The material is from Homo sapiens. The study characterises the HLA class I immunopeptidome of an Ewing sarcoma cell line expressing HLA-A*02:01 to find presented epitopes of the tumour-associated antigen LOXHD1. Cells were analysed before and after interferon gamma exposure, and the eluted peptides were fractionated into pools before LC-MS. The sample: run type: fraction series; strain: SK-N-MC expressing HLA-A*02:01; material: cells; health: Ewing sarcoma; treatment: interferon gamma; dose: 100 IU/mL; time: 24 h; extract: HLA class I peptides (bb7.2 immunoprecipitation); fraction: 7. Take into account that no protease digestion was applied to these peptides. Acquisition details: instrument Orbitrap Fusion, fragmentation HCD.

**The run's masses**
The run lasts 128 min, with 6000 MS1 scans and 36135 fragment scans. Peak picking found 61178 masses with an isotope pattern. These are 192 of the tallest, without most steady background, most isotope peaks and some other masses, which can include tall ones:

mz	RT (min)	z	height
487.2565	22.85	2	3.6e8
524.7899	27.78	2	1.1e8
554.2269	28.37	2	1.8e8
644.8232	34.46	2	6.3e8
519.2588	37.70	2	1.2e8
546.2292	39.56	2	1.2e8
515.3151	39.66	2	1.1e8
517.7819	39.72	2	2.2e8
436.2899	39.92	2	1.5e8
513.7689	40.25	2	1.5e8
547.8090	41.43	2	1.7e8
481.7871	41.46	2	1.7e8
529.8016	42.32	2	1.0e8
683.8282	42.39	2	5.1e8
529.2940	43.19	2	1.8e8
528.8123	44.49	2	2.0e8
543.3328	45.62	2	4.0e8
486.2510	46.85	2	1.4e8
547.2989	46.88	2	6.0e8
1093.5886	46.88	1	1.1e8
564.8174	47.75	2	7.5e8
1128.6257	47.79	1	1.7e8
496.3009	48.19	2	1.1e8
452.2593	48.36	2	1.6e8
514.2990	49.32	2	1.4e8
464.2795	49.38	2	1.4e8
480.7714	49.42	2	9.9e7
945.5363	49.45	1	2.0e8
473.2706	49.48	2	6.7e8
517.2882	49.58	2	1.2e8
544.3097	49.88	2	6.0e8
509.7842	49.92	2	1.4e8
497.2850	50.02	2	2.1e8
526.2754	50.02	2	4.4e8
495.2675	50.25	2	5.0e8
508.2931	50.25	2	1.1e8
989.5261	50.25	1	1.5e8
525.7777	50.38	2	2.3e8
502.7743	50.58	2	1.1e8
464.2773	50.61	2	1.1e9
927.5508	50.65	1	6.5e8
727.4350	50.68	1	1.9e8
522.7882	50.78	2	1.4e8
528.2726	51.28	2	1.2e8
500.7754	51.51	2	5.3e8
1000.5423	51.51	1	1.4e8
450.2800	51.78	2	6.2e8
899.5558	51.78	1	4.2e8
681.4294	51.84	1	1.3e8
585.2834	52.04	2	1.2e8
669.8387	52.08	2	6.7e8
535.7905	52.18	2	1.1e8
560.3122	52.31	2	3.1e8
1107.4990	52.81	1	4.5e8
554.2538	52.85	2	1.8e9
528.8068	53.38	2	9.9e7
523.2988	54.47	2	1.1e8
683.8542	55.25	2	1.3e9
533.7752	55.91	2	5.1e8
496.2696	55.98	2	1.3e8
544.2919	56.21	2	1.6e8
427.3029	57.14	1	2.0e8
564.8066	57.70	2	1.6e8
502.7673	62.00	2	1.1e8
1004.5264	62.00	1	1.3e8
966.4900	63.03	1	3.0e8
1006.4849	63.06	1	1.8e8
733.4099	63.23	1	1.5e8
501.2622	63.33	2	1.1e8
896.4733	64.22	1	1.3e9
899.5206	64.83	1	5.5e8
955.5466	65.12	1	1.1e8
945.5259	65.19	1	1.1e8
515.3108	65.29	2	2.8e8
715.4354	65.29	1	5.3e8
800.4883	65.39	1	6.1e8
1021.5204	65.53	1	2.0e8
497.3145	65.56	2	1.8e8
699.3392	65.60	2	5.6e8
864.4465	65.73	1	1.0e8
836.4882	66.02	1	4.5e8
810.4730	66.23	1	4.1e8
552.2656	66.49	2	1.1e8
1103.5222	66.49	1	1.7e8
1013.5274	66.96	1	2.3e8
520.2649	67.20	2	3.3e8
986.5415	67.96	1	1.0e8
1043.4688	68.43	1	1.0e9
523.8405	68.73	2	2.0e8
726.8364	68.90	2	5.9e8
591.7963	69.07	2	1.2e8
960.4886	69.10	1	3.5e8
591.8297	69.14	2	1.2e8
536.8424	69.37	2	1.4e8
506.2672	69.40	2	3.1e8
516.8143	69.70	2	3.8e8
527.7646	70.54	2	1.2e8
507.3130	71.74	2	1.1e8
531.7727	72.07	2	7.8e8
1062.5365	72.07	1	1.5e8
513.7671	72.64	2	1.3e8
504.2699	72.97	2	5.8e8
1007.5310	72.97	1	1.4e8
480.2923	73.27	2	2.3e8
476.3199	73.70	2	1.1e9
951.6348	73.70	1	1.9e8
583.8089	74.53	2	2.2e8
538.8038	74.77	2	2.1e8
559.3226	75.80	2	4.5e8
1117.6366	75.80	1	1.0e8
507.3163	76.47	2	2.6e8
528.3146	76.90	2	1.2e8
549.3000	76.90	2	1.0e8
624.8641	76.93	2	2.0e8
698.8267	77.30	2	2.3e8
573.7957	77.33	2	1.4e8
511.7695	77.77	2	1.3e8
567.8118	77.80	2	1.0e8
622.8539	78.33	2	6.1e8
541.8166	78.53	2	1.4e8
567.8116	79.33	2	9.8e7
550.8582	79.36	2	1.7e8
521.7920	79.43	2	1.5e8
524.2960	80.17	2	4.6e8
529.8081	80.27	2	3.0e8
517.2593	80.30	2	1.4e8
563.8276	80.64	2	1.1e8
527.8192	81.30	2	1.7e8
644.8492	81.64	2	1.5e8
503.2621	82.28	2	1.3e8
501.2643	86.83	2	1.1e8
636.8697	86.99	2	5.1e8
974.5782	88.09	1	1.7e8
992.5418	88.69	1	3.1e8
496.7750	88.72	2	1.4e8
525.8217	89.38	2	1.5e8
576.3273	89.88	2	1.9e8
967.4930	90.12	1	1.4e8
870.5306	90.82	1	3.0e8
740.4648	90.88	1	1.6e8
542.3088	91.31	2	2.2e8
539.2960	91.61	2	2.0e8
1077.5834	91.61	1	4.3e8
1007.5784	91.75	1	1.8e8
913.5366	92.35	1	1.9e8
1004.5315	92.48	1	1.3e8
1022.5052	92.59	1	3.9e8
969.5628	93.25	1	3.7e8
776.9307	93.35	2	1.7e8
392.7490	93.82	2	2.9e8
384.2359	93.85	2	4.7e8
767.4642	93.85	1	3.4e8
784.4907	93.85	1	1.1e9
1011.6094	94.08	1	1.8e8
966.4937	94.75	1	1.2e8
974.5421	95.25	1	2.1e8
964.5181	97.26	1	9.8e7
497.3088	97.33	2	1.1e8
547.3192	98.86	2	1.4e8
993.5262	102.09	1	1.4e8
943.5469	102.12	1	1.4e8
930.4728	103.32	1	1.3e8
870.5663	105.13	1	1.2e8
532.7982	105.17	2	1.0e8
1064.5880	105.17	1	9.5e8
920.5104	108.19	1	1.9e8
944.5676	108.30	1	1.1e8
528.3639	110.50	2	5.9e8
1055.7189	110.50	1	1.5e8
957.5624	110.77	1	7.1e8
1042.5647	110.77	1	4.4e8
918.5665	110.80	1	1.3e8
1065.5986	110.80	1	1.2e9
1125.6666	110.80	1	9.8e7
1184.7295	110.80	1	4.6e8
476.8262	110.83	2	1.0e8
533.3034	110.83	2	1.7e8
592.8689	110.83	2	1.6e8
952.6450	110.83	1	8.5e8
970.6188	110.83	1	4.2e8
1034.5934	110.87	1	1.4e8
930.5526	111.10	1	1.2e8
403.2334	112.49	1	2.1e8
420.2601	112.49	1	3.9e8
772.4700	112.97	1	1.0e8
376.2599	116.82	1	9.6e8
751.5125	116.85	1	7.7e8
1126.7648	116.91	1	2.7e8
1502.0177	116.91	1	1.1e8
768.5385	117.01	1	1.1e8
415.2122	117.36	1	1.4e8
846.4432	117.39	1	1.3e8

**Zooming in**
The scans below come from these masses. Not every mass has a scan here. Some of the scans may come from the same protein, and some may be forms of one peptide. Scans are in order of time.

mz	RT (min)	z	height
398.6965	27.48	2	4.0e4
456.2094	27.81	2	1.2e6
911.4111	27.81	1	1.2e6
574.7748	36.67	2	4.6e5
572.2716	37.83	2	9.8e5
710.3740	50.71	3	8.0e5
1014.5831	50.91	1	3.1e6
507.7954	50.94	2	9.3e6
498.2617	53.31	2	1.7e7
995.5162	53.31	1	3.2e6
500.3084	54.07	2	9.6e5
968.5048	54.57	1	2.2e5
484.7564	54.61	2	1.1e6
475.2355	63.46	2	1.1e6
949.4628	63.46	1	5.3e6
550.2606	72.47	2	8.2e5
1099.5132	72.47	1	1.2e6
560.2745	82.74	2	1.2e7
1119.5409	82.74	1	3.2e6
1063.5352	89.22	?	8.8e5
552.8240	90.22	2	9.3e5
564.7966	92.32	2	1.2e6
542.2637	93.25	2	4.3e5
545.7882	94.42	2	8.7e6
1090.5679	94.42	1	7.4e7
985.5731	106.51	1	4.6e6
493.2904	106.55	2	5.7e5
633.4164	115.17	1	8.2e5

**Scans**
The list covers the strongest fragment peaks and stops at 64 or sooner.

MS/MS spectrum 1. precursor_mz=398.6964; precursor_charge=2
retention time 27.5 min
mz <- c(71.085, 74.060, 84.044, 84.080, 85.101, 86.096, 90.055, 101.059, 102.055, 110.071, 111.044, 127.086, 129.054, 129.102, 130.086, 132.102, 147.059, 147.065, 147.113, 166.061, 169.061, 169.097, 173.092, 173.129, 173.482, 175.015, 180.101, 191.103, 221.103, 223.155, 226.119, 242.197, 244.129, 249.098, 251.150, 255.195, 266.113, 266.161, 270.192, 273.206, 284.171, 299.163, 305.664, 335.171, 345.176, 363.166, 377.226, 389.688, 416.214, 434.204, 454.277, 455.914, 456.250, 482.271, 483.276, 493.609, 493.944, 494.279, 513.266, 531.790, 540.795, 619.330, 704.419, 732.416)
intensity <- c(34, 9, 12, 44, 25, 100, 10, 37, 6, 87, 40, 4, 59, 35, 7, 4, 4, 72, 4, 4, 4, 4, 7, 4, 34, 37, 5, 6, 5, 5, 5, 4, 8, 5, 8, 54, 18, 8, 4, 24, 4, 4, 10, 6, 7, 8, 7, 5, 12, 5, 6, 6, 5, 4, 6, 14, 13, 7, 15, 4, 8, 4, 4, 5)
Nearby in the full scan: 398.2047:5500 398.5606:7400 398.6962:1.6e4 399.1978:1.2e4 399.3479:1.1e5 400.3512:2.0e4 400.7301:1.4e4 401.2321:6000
Top candidate: not identified

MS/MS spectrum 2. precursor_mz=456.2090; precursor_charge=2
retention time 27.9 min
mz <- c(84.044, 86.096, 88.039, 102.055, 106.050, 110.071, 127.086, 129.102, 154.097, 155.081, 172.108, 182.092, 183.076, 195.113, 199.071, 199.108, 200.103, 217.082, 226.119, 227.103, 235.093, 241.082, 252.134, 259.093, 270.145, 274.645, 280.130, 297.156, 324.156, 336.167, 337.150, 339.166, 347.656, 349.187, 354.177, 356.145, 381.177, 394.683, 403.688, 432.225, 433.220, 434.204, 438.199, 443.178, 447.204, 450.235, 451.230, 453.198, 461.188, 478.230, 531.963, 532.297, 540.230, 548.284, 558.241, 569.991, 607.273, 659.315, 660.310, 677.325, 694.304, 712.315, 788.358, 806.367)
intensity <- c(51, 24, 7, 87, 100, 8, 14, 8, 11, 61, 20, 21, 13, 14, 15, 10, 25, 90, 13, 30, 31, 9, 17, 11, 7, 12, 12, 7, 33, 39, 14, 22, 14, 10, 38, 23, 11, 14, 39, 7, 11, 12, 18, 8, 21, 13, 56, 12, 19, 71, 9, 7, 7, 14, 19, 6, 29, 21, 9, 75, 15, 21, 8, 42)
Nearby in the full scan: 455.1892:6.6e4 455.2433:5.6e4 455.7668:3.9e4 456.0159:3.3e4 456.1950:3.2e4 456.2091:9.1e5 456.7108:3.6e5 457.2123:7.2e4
Top candidate: QAPGPPEES
Confidence: secure
Annotation: 84.044 [E-H2O immonium] | 88.039 [y_1-H2O] | 102.055 [E immonium] | 106.050 [y_1] | 127.086 [internal PG-CO] | 155.081 [internal PG] | 172.108 [a_2] | 182.092 [b_2-H2O] | 183.076 [b_2-NH3] | 195.113 [internal PP] | 199.108 [internal PE-CO] | 200.103 [b_2] | 217.082 [y_2-H2O] | 226.119 [internal APG] | 227.103 [internal PE] | 235.093 [y_2] | 241.082 [internal EE-H2O] | 252.134 [internal PGP] | 259.093 [internal EE] | 280.130 [b_3-NH3] | 297.156 [b_3] | 324.156 [internal PPE] | 336.167 [b_4-H2O] | 337.150 [b_4-NH3] | 349.187 [internal PGPP] | 354.177 [b_4] | 356.145 [internal PEE] | 381.177 [internal GPPE] | 433.220 [b_5-H2O] | 434.204 [b_5-NH3] | 443.178 [y_4-H2O] | 447.204 [parent-H2O^2] | 451.230 [b_5] | 453.198 [internal PPEE] | 461.188 [y_4] | 478.230 [internal PGPPE] | 540.230 [y_5-H2O] | 548.284 [b_6] | 558.241 [y_5] | 607.273 [internal PGPPEE] | 659.315 [b_7-H2O] | 677.325 [b_7] | 694.304 [y_7-H2O] | 712.315 [y_7] | 788.358 [b_8-H2O] | 806.367 [b_8]

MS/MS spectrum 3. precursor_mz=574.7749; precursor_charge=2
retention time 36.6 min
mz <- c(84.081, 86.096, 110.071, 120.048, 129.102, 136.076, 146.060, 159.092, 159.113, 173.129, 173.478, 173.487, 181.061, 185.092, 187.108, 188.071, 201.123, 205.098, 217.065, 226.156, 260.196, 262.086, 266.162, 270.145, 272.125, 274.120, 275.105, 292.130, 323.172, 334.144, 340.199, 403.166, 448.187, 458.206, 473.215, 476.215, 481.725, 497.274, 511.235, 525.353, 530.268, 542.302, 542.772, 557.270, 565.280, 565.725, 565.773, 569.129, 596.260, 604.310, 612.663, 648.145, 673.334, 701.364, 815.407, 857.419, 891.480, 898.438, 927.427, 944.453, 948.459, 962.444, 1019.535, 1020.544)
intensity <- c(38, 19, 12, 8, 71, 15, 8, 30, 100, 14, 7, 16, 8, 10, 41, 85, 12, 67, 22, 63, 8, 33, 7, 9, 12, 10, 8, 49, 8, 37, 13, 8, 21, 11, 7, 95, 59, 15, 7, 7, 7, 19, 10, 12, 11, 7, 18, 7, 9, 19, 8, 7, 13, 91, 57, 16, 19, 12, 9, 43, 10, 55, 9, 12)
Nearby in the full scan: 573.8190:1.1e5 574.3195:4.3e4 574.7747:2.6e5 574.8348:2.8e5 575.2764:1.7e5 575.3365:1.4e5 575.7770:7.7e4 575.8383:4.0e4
Top candidate: SVM[+15.9949]NPKPSSW
Confidence: secure
Annotation: 84.081 [K-NH3 immonium] | 159.092 [W immonium] | 159.113 [a_2] | 185.092 [internal PS] | 187.108 [b_2] | 205.098 [y_1] | 226.156 [internal PK] | 262.086 [internal M[+15.9949]N] | 270.145 [b_3-CH4SO] | 272.125 [internal PSS] | 274.120 [y_2-H2O] | 292.130 [y_2] | 334.144 [b_3] | 340.199 [internal NPK] | 448.187 [b_4] | 458.206 [y_4-H2O] | 473.215 [y_8-NH3^2] | 476.215 [y_4] | 481.725 [y_8^2] | 497.274 [internal PKPSS] | 565.773 [parent-H2O^2] | 604.310 [y_5] | 673.334 [b_6] | 701.364 [y_6] | 815.407 [y_7] | 857.419 [b_8] | 898.438 [y_8-CH4SO] | 927.427 [b_9-NH3] | 944.453 [b_9] | 962.444 [y_8]

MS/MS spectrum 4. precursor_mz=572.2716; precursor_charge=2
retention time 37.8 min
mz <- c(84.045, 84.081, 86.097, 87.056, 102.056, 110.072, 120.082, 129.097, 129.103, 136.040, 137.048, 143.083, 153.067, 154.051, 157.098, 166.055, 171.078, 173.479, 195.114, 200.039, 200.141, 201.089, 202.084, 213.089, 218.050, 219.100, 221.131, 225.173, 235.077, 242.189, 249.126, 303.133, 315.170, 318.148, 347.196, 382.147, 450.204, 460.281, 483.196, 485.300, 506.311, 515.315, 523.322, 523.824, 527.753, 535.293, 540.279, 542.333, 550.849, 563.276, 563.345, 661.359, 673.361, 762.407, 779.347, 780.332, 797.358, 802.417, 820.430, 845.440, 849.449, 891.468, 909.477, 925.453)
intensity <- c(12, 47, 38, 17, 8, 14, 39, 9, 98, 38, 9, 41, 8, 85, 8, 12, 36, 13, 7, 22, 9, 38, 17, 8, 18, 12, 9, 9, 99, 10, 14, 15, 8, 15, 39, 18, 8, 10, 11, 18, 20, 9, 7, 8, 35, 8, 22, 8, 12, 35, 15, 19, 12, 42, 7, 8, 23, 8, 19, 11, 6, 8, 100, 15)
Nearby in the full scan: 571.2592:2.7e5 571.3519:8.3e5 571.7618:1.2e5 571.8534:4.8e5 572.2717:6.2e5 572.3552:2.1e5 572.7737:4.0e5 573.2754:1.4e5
Top candidate: SM[+15.9949]FTSNLKEA
Confidence: secure
Annotation: 84.045 [E-H2O immonium] | 84.081 [K-NH3 immonium] | 86.097 [L/I immonium] | 87.056 [N immonium] | 102.056 [E immonium] | 120.082 [F immonium] | 171.078 [b_2-CH4SO] | 201.089 [y_2-H2O] | 202.084 [internal SN] | 219.100 [y_2] | 221.131 [internal FT-CO] | 235.077 [b_2] | 242.189 [internal LK] | 249.126 [internal FT] | 303.133 [internal TSN] | 315.170 [internal SNL] | 318.148 [b_3-CH4SO] | 347.196 [y_3] | 382.147 [b_3] | 450.204 [internal FTSN] | 460.281 [y_4] | 483.196 [b_4] | 527.753 [b_9^2] | 540.279 [parent-CH4SO^2] | 563.276 [parent-H2O^2] | 661.359 [y_6] | 762.407 [y_7] | 779.347 [b_7-H2O] | 780.332 [b_7-NH3] | 797.358 [b_7] | 891.468 [y_8-H2O] | 909.477 [y_8] | 925.453 [b_8]

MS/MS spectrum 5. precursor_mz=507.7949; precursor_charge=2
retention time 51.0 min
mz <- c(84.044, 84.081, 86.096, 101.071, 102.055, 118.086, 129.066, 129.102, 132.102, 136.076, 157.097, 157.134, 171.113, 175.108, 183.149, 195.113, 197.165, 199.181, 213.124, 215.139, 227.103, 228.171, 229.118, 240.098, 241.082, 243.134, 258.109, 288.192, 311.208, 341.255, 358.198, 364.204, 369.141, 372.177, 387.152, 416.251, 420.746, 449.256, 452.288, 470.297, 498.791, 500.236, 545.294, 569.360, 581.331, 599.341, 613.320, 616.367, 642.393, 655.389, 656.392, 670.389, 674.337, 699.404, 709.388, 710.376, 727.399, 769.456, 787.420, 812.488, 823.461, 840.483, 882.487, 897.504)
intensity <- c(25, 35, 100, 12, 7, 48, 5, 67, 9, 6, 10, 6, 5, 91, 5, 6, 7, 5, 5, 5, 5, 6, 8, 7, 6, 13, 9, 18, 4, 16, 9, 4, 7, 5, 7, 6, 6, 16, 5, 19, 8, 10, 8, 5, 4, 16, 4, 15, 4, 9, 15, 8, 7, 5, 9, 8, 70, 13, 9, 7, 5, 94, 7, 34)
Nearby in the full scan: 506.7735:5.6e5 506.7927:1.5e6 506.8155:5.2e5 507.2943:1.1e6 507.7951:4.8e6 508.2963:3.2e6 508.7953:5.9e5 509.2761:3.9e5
Top candidate: KVLEEQIGV
Confidence: secure
Annotation: 84.044 [E-H2O immonium] | 84.081 [K-NH3 immonium] | 86.096 [L/I immonium] | 101.071 [Q immonium] | 102.055 [E immonium] | 118.086 [y_1] | 157.097 [y_2-H2O] | 171.113 [internal IG] | 175.108 [y_2] | 215.139 [internal LE-CO] | 228.171 [b_2] | 240.098 [internal EQ-H2O] | 243.134 [internal LE] | 258.109 [internal EQ] | 288.192 [y_3] | 341.255 [b_3] | 364.204 [b_6^2] | 369.141 [internal EEQ-H2O] | 372.177 [internal LEE] | 387.152 [internal EEQ] | 416.251 [y_4] | 420.746 [b_7^2] | 449.256 [b_8^2] | 452.288 [b_4-H2O] | 470.297 [b_4] | 498.791 [parent-H2O^2] | 500.236 [internal LEEQ] | 545.294 [y_5] | 581.331 [b_5-H2O] | 599.341 [b_5] | 674.337 [y_6] | 699.404 [a_6] | 709.388 [b_6-H2O] | 710.376 [b_6-NH3] | 727.399 [b_6] | 787.420 [y_7] | 812.488 [a_7] | 823.461 [b_7-NH3] | 840.483 [b_7] | 897.504 [b_8]

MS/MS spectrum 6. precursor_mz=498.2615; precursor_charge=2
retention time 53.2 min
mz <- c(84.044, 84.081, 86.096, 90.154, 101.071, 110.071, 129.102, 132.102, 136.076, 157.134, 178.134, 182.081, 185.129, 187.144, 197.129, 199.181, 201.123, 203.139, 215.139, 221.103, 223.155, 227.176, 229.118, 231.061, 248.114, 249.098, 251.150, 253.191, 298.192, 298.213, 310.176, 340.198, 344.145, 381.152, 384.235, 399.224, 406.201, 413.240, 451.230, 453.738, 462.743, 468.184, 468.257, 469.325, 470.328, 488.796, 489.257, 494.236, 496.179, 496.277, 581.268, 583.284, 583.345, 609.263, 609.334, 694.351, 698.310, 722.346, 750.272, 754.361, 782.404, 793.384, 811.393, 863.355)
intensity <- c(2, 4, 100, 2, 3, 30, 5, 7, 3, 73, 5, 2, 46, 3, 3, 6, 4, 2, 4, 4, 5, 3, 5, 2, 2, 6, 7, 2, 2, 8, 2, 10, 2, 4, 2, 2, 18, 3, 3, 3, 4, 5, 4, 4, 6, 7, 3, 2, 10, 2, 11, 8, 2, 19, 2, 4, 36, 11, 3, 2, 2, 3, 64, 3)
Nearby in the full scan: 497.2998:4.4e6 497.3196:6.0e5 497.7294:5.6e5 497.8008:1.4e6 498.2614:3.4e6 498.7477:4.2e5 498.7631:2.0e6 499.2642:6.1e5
Top candidate: ALLDDQHLA
Confidence: secure
Annotation: 84.044 [Q-NH3 immonium] | 86.096 [L/I immonium] | 101.071 [Q immonium] | 110.071 [H immonium] | 157.134 [a_2] | 185.129 [b_2] | 199.181 [internal LL-CO] | 201.123 [internal LD-CO] | 203.139 [y_2] | 223.155 [internal HL-CO] | 227.176 [internal LL] | 229.118 [internal LD] | 231.061 [internal DD] | 251.150 [internal HL] | 298.213 [b_3] | 340.198 [y_3] | 344.145 [internal LDD] | 381.152 [internal DQH] | 406.201 [y_7^2] | 413.240 [b_4] | 451.230 [y_4-NH3] | 453.738 [b_8^2] | 462.743 [y_8^2] | 468.257 [y_4] | 489.257 [parent-H2O^2] | 494.236 [internal DQHL] | 496.179 [internal DDQH] | 583.284 [y_5] | 698.310 [y_6] | 793.384 [b_7] | 811.393 [y_7]

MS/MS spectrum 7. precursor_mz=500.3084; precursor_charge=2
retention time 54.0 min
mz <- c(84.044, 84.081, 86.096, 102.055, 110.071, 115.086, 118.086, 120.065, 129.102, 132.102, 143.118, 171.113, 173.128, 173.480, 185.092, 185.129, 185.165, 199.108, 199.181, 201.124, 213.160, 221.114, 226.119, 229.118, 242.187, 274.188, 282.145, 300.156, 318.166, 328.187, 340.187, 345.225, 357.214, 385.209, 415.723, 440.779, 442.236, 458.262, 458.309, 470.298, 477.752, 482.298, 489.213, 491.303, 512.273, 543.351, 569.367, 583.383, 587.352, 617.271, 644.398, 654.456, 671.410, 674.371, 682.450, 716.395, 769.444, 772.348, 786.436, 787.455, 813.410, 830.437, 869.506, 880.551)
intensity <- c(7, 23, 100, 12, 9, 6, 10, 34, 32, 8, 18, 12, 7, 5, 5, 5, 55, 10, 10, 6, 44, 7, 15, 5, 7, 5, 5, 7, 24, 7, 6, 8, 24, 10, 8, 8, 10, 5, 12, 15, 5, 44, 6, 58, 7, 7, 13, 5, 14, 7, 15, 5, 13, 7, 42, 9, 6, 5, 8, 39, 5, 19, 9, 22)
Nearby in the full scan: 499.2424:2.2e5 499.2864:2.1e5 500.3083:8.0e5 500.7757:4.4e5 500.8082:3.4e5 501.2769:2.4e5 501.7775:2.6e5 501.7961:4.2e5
Top candidate: VLIKDIPTT
Confidence: secure
Annotation: 84.081 [K-NH3 immonium] | 86.096 [L/I immonium] | 102.055 [y_1-H2O] | 120.065 [y_1] | 185.165 [a_2] | 199.108 [internal PT] | 201.124 [internal DI-CO] | 213.160 [b_2] | 221.114 [y_2] | 229.118 [internal DI] | 242.187 [internal IK] | 300.156 [y_3-H2O] | 318.166 [y_3] | 357.214 [internal IKD] | 440.779 [b_8^2] | 470.298 [internal LIKD] | 491.303 [parent-H2O^2] | 569.367 [b_5] | 654.456 [a_6] | 674.371 [y_6] | 682.450 [b_6] | 769.444 [y_7-H2O] | 787.455 [y_7] | 880.551 [b_8]
Looks chimeric with: GLNEEIARV, 2+, precursor 500.78. Ions: 118.086 [y_1] | 171.113 [b_2] | 274.188 [y_2] | 345.225 [y_3] | 458.309 [y_4] | 587.352 [y_5] | 716.395 [y_6] | 830.437 [y_7]

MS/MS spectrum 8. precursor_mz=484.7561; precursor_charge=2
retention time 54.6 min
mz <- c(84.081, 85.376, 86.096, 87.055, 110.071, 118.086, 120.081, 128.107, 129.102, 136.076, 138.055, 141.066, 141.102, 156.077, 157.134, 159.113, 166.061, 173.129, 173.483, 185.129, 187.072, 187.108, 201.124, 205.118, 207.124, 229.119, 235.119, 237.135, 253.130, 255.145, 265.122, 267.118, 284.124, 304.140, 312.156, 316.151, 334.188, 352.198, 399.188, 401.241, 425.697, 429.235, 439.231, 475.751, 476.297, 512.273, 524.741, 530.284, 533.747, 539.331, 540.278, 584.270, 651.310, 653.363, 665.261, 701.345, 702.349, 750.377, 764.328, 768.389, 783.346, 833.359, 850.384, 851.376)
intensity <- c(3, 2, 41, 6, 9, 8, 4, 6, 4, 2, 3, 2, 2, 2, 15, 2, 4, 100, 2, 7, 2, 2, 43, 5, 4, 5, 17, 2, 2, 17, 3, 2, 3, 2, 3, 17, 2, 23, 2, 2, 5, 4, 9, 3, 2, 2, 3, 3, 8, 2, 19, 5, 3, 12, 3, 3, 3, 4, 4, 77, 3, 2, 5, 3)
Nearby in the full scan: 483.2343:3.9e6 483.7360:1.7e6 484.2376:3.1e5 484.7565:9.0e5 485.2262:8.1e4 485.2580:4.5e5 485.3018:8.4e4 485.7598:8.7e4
Top candidate: SIDLTSPHV
Confidence: secure
Annotation: 86.096 [L/I immonium] | 110.071 [H immonium] | 118.086 [y_1] | 173.129 [a_2] | 201.124 [b_2] | 207.124 [internal PH-CO] | 229.119 [internal ID] | 235.119 [internal PH] | 237.135 [y_2-H2O] | 255.145 [y_2] | 316.151 [b_3] | 334.188 [y_3-H2O] | 352.198 [y_3] | 401.241 [a_4] | 429.235 [b_4] | 439.231 [y_4] | 475.751 [parent-H2O^2] | 512.273 [b_5-H2O] | 530.284 [b_5] | 540.278 [y_5] | 653.363 [y_6] | 750.377 [y_7-H2O] | 768.389 [y_7]

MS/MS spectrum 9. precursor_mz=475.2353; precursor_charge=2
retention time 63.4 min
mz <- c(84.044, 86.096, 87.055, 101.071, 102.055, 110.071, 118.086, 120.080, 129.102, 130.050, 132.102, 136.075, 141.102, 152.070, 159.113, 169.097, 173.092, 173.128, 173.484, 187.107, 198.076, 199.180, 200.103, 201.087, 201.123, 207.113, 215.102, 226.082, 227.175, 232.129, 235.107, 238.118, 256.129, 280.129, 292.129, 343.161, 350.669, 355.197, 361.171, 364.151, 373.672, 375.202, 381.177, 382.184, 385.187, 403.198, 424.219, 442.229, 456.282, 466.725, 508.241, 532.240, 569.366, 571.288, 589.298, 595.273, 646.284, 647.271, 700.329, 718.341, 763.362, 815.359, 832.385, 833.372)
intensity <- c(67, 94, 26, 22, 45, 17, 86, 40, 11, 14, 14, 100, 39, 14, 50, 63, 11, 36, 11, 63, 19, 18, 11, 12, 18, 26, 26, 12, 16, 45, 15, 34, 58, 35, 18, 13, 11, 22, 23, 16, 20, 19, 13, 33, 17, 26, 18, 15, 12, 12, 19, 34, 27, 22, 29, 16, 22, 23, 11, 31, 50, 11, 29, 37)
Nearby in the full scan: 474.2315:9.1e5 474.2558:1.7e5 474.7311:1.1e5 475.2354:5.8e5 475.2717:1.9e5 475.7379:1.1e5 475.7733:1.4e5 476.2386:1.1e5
Top candidate: VSPASFENV
Confidence: secure
Annotation: 84.044 [E-H2O immonium] | 87.055 [N immonium] | 102.055 [E immonium] | 118.086 [y_1] | 120.080 [F immonium] | 159.113 [a_2] | 169.097 [b_2-H2O] | 187.107 [b_2] | 207.113 [internal SF-CO] | 215.102 [y_2-NH3] | 232.129 [y_2] | 235.107 [internal SF] | 238.118 [internal SPA-H2O] | 256.129 [internal SPA] | 343.161 [y_3-H2O] | 355.197 [b_4] | 361.171 [y_3] | 364.151 [internal SFE] | 403.198 [internal PASF] | 424.219 [b_5-H2O] | 442.229 [b_5] | 466.725 [parent-NH3^2] | 508.241 [y_4] | 532.240 [internal PASFE] | 571.288 [b_6-H2O] | 589.298 [b_6] | 595.273 [y_5] | 646.284 [internal PASFEN] | 700.329 [b_7-H2O] | 718.341 [b_7] | 763.362 [y_7] | 815.359 [b_8-NH3] | 832.385 [b_8] | 833.372 [y_8-NH3]

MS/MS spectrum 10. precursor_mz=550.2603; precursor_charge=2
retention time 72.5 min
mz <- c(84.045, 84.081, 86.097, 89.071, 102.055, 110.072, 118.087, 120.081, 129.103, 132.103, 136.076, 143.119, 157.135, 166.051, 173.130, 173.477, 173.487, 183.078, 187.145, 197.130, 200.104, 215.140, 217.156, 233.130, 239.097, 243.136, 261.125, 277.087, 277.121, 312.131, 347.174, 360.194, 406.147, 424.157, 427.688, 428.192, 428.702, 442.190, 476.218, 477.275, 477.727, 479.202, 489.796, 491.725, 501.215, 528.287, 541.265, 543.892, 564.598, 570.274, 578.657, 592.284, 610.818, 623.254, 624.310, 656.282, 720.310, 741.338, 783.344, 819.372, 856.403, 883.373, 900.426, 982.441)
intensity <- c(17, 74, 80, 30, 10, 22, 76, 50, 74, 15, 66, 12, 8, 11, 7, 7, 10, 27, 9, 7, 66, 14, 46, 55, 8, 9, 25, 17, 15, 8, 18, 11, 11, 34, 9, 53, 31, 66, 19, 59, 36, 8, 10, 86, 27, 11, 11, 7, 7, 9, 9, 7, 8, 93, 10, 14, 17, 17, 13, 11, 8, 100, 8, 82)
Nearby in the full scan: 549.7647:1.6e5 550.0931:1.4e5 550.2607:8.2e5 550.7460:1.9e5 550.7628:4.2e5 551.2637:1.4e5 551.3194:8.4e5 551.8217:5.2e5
Top candidate: AQFEM[+15.9949]PYVV
Confidence: secure
Annotation: 84.045 [E-H2O immonium] | 102.055 [E immonium] | 118.087 [y_1] | 120.081 [F immonium] | 136.076 [Y immonium] | 183.078 [b_2-NH3] | 200.104 [b_2] | 217.156 [y_2] | 233.130 [internal PY-CO] | 261.125 [internal PY] | 277.087 [internal EM[+15.9949]] | 277.121 [internal FE] | 347.174 [b_3] | 360.194 [internal PYV] | 406.147 [internal FEM[+15.9949]-H2O] | 424.157 [internal FEM[+15.9949]] | 476.218 [b_4] | 477.275 [y_4] | 623.254 [b_5] | 624.310 [y_5] | 720.310 [b_6] | 819.372 [b_7-CH4SO] | 883.373 [b_7] | 900.426 [y_7] | 982.441 [b_8]

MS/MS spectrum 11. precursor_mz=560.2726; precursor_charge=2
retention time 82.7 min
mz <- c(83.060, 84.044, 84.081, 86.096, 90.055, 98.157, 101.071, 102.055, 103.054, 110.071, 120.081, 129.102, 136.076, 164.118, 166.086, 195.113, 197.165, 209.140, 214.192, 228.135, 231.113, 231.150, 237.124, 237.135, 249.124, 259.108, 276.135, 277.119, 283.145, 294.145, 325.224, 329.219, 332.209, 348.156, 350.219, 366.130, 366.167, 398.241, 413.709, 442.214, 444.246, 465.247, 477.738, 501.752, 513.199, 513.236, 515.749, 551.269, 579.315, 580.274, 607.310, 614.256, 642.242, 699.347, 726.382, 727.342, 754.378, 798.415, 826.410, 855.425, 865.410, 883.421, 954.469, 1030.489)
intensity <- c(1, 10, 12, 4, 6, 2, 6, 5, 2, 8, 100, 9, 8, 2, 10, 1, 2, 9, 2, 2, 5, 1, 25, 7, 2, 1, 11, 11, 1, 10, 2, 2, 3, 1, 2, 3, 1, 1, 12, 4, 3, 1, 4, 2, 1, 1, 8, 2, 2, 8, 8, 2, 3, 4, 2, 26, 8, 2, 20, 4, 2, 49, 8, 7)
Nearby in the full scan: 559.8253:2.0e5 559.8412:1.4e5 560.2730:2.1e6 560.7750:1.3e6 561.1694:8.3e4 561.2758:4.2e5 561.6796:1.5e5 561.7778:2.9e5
Top candidate: KISDYFEFA
Confidence: secure
Annotation: 84.044 [E-H2O immonium] | 84.081 [K-NH3 immonium] | 86.096 [L/I immonium] | 90.055 [y_1] | 102.055 [E immonium] | 120.081 [F immonium] | 136.076 [Y immonium] | 214.192 [a_2] | 237.124 [y_2] | 249.124 [internal FE-CO] | 259.108 [internal FE-H2O] | 277.119 [internal FE] | 329.219 [b_3] | 348.156 [y_3-H2O] | 366.130 [internal SDY] | 366.167 [y_3] | 442.214 [b_7^2] | 444.246 [b_4] | 513.199 [internal SDYF] | 513.236 [y_4] | 515.749 [b_8^2] | 551.269 [parent-H2O^2] | 579.315 [a_5] | 607.310 [b_5] | 726.382 [a_6] | 754.378 [b_6] | 855.425 [a_7] | 865.410 [b_7-H2O] | 883.421 [b_7] | 1030.489 [b_8]

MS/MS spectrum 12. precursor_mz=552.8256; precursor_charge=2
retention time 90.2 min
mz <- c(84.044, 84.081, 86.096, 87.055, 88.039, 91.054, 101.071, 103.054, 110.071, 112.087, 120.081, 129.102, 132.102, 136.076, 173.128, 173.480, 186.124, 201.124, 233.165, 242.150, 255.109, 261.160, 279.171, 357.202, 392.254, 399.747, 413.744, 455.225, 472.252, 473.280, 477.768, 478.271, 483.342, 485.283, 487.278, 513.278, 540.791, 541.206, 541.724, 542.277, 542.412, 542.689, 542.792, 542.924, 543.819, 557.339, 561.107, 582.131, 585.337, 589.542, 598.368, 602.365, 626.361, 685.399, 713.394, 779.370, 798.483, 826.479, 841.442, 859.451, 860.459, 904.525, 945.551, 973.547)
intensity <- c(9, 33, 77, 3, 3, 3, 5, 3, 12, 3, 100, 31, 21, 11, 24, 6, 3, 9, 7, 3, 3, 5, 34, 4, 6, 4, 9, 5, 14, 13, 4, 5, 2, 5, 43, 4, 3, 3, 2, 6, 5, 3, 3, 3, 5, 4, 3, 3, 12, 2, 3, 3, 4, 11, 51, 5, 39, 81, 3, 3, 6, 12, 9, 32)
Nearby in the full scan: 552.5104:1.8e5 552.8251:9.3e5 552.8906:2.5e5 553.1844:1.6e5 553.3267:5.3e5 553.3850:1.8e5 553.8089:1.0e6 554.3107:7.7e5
Top candidate: SLDRIQLFL
Confidence: secure
Annotation: 84.044 [Q-NH3 immonium] | 86.096 [L/I immonium] | 88.039 [D immonium] | 101.071 [Q immonium] | 112.087 [R-NH3 immonium] | 120.081 [F immonium] | 132.102 [y_1] | 173.128 [a_2] | 201.124 [b_2] | 242.150 [internal IQ] | 261.160 [y_2-H2O] | 279.171 [y_2] | 357.202 [b_6^2] | 392.254 [y_3] | 413.744 [b_7^2] | 455.225 [b_4-NH3] | 472.252 [b_4] | 478.271 [b_8-H2O^2] | 487.278 [b_8^2] | 513.278 [internal DRIQ] | 543.819 [parent-H2O^2] | 557.339 [a_5] | 585.337 [b_5] | 685.399 [a_6] | 713.394 [b_6] | 798.483 [a_7] | 826.479 [b_7] | 904.525 [y_7] | 945.551 [a_8] | 973.547 [b_8]

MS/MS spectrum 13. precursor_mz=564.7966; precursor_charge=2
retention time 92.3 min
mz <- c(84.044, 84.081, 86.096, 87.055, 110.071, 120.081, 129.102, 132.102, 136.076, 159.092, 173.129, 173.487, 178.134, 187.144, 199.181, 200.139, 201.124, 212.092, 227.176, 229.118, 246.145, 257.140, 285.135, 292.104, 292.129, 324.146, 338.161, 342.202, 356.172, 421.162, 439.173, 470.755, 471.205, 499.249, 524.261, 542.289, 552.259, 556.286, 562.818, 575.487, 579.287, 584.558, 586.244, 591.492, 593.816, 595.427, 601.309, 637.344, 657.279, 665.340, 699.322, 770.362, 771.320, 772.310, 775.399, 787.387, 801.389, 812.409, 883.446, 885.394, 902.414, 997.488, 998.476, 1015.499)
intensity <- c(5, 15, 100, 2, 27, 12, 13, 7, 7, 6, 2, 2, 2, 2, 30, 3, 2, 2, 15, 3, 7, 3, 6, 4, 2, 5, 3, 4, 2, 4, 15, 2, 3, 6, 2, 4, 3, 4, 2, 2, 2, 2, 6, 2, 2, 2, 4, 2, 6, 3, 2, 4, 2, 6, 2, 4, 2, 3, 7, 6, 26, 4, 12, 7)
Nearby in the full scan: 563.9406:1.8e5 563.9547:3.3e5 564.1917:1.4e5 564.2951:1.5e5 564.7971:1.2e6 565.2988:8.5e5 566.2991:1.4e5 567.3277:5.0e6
Top candidate: ILDWHFANL
Confidence: secure
Annotation: 86.096 [L/I immonium] | 87.055 [N immonium] | 110.071 [H immonium] | 120.081 [F immonium] | 132.102 [y_1] | 159.092 [W immonium] | 199.181 [a_2] | 227.176 [b_2] | 229.118 [y_2-NH3] | 246.145 [y_2] | 257.140 [internal HF-CO] | 285.135 [internal HF] | 324.146 [internal WH] | 342.202 [b_3] | 356.172 [internal HFA] | 439.173 [internal DWH] | 499.249 [b_8^2] | 552.259 [internal LDWH] | 556.286 [parent-NH3^2] | 586.244 [internal DWHF] | 601.309 [y_5] | 637.344 [a_5] | 665.340 [b_5] | 770.362 [y_6-NH3] | 787.387 [y_6] | 812.409 [b_6] | 883.446 [b_7] | 885.394 [y_7-NH3] | 902.414 [y_7] | 997.488 [b_8] | 998.476 [y_8-NH3] | 1015.499 [y_8]

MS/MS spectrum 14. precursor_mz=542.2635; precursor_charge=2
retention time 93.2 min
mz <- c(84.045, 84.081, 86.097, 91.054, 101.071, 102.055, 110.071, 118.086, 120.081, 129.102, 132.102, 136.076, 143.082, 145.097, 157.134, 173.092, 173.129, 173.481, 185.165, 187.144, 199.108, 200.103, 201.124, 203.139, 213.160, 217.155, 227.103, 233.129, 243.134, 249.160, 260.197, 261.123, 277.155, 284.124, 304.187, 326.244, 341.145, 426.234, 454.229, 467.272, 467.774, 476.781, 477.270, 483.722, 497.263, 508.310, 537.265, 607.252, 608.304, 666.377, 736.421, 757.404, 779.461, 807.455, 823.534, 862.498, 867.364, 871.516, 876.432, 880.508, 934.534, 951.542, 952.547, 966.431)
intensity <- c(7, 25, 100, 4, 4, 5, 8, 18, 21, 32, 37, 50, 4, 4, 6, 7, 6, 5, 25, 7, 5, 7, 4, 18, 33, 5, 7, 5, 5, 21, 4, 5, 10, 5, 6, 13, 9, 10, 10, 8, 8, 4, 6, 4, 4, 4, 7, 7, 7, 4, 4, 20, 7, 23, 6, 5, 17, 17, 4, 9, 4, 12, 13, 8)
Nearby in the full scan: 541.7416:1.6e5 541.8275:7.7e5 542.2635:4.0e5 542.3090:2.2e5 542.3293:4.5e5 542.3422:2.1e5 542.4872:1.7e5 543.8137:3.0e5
Against scan 10, this peptide measures about 15.99 Da lighter. The peaks in common include scan 10's b_2, y_1, y_2 and y_4. Shifted by that mass: scan 10's b_5 to 607.252, b_7 to 867.364, b_8 to 966.431, y_5 to 608.304.
Top candidate: AQFEMPYVV
Confidence: secure
Annotation: 84.045 [E-H2O immonium] | 101.071 [Q immonium] | 102.055 [E immonium] | 118.086 [y_1] | 120.081 [F immonium] | 136.076 [Y immonium] | 200.103 [b_2] | 217.155 [y_2] | 477.270 [y_4] | 607.252 [b_5] | 608.304 [y_5] | 867.364 [b_7] | 966.431 [b_8]
Looks chimeric with: VLLPEGGITAI, 2+, precursor 541.83. Ions: 132.102 [y_1] | 203.139 [y_2] | 213.160 [b_2] | 304.187 [y_3] | 326.244 [b_3] | 666.377 [b_7] | 757.404 [y_8] | 779.461 [b_8] | 880.508 [b_9]

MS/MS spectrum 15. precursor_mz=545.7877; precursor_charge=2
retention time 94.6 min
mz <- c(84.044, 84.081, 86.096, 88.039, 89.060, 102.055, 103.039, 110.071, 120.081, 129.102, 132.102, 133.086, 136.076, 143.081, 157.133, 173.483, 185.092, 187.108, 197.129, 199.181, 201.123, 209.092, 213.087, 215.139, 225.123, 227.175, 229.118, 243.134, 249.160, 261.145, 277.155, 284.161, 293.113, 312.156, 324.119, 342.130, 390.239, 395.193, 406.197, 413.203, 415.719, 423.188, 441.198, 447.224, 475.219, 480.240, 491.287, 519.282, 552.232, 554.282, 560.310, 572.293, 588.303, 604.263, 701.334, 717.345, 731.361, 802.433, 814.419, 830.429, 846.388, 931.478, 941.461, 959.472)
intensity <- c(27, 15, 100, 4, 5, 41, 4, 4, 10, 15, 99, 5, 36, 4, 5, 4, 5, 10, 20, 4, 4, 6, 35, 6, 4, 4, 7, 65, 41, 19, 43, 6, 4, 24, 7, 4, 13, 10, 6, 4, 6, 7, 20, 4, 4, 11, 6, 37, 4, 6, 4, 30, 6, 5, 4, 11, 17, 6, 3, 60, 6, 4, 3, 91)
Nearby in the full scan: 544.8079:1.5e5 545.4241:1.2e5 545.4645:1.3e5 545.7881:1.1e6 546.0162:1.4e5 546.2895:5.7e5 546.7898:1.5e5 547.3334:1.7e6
Top candidate: YLIEPDVEL
Confidence: secure
Annotation: 84.044 [E-H2O immonium] | 86.096 [L/I immonium] | 88.039 [D immonium] | 102.055 [E immonium] | 132.102 [y_1] | 136.076 [Y immonium] | 185.092 [internal PD-CO] | 199.181 [internal LI-CO] | 201.123 [internal VE-CO] | 213.087 [internal PD] | 227.175 [internal LI] | 229.118 [internal VE] | 243.134 [y_2-H2O] | 249.160 [a_2] | 261.145 [y_2] | 277.155 [b_2] | 312.156 [internal PDV] | 324.119 [internal EPD-H2O] | 342.130 [internal EPD] | 390.239 [b_3] | 441.198 [internal EPDV] | 491.287 [a_4] | 519.282 [b_4] | 554.282 [y_5-H2O] | 572.293 [y_5] | 701.334 [y_6] | 731.361 [b_6] | 802.433 [a_7] | 814.419 [y_7] | 830.429 [b_7] | 931.478 [a_8] | 941.461 [b_8-H2O] | 959.472 [b_8]

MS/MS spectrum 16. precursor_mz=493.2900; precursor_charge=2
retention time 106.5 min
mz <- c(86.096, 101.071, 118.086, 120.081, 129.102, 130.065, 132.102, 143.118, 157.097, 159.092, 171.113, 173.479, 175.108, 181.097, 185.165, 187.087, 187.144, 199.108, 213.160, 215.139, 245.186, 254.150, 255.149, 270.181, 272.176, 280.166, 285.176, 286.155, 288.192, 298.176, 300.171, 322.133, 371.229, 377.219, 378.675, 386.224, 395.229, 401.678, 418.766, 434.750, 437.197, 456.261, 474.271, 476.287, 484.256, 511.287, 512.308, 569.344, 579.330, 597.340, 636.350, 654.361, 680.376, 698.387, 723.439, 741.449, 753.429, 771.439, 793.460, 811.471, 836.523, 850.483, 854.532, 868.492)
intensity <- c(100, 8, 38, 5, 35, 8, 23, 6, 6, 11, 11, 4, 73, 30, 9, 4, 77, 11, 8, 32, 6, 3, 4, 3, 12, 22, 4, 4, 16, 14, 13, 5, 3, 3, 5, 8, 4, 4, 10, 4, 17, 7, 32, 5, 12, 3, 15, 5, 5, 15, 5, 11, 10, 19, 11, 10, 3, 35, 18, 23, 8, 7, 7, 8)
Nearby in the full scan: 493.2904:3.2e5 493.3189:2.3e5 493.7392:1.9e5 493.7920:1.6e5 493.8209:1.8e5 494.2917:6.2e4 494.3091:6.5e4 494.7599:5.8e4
Top candidate: TLPTVWLGV
Confidence: secure
Annotation: 86.096 [L/I immonium] | 118.086 [y_1] | 143.118 [internal LG-CO] | 157.097 [y_2-H2O] | 159.092 [W immonium] | 171.113 [internal LG] | 175.108 [y_2] | 181.097 [internal PT-H2O] | 187.144 [a_2] | 199.108 [internal PT] | 215.139 [b_2] | 270.181 [y_3-H2O] | 272.176 [internal WL-CO] | 280.166 [internal PTV-H2O] | 286.155 [internal VW] | 288.192 [y_3] | 298.176 [internal PTV] | 300.171 [internal WL] | 395.229 [b_4-H2O] | 456.261 [y_4-H2O] | 474.271 [y_4] | 484.256 [internal PTVW] | 512.308 [b_5] | 597.340 [internal PTVWL] | 654.361 [internal PTVWLG] | 680.376 [b_6-H2O] | 698.387 [b_6] | 753.429 [y_7-H2O] | 771.439 [y_7] | 793.460 [b_7-H2O] | 811.471 [b_7] | 850.483 [b_8-H2O] | 868.492 [b_8]

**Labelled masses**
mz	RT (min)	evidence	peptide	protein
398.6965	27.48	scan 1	not assigned	-
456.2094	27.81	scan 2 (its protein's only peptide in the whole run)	QAPGPPEES	SLC38A10 (rests on one peptide)
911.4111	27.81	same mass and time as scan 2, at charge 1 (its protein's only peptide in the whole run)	QAPGPPEES	SLC38A10 (rests on one peptide)
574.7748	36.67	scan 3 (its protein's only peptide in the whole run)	SVM[+15.9949]NPKPSSW	WWTR1 (rests on one peptide)
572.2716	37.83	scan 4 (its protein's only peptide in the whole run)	SM[+15.9949]FTSNLKEA	KBTBD4 (rests on one peptide)
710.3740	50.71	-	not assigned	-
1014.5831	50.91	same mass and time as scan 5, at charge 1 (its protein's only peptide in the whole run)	KVLEEQIGV	KMT2D (rests on one peptide)
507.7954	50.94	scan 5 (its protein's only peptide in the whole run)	KVLEEQIGV	KMT2D (rests on one peptide)
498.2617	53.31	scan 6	ALLDDQHLA	LMF2
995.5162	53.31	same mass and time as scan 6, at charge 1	ALLDDQHLA	LMF2
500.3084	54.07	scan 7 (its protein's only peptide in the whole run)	VLIKDIPTT	RIC8B (rests on one peptide)
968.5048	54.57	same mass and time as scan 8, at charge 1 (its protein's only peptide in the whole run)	SIDLTSPHV	FBXO8 (rests on one peptide)
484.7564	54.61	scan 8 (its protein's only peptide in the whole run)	SIDLTSPHV	FBXO8 (rests on one peptide)
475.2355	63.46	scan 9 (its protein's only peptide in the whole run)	VSPASFENV	RAC1 (or a close relative) (rests on one peptide)
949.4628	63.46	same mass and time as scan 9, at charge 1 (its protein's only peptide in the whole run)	VSPASFENV	RAC1 (or a close relative) (rests on one peptide)
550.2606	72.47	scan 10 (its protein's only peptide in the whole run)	AQFEM[+15.9949]PYVV	PRMT5 (rests on one peptide)
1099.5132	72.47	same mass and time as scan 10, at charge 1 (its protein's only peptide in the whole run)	AQFEM[+15.9949]PYVV	PRMT5 (rests on one peptide)
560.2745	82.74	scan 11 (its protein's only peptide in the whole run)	KISDYFEFA	TLK2 (rests on one peptide)
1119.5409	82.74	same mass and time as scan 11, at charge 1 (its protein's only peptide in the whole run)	KISDYFEFA	TLK2 (rests on one peptide)
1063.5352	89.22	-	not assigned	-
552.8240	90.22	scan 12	SLDRIQLFL	ABCC10
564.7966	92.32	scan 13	ILDWHFANL	KDM1A
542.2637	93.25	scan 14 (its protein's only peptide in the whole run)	AQFEMPYVV	PRMT5 (rests on one peptide)
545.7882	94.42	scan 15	YLIEPDVEL	ARMC8
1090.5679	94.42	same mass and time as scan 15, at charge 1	YLIEPDVEL	ARMC8
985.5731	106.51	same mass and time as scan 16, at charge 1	TLPTVWLGV	LMF2
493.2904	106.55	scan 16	TLPTVWLGV	LMF2
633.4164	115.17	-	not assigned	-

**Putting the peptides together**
- Scans 6 and 16: 2 peptides of Lipase maturation factor 2 (LMF2, Q9BU23). These scans cover residues 284-292 and 365-373 of its 707 residues.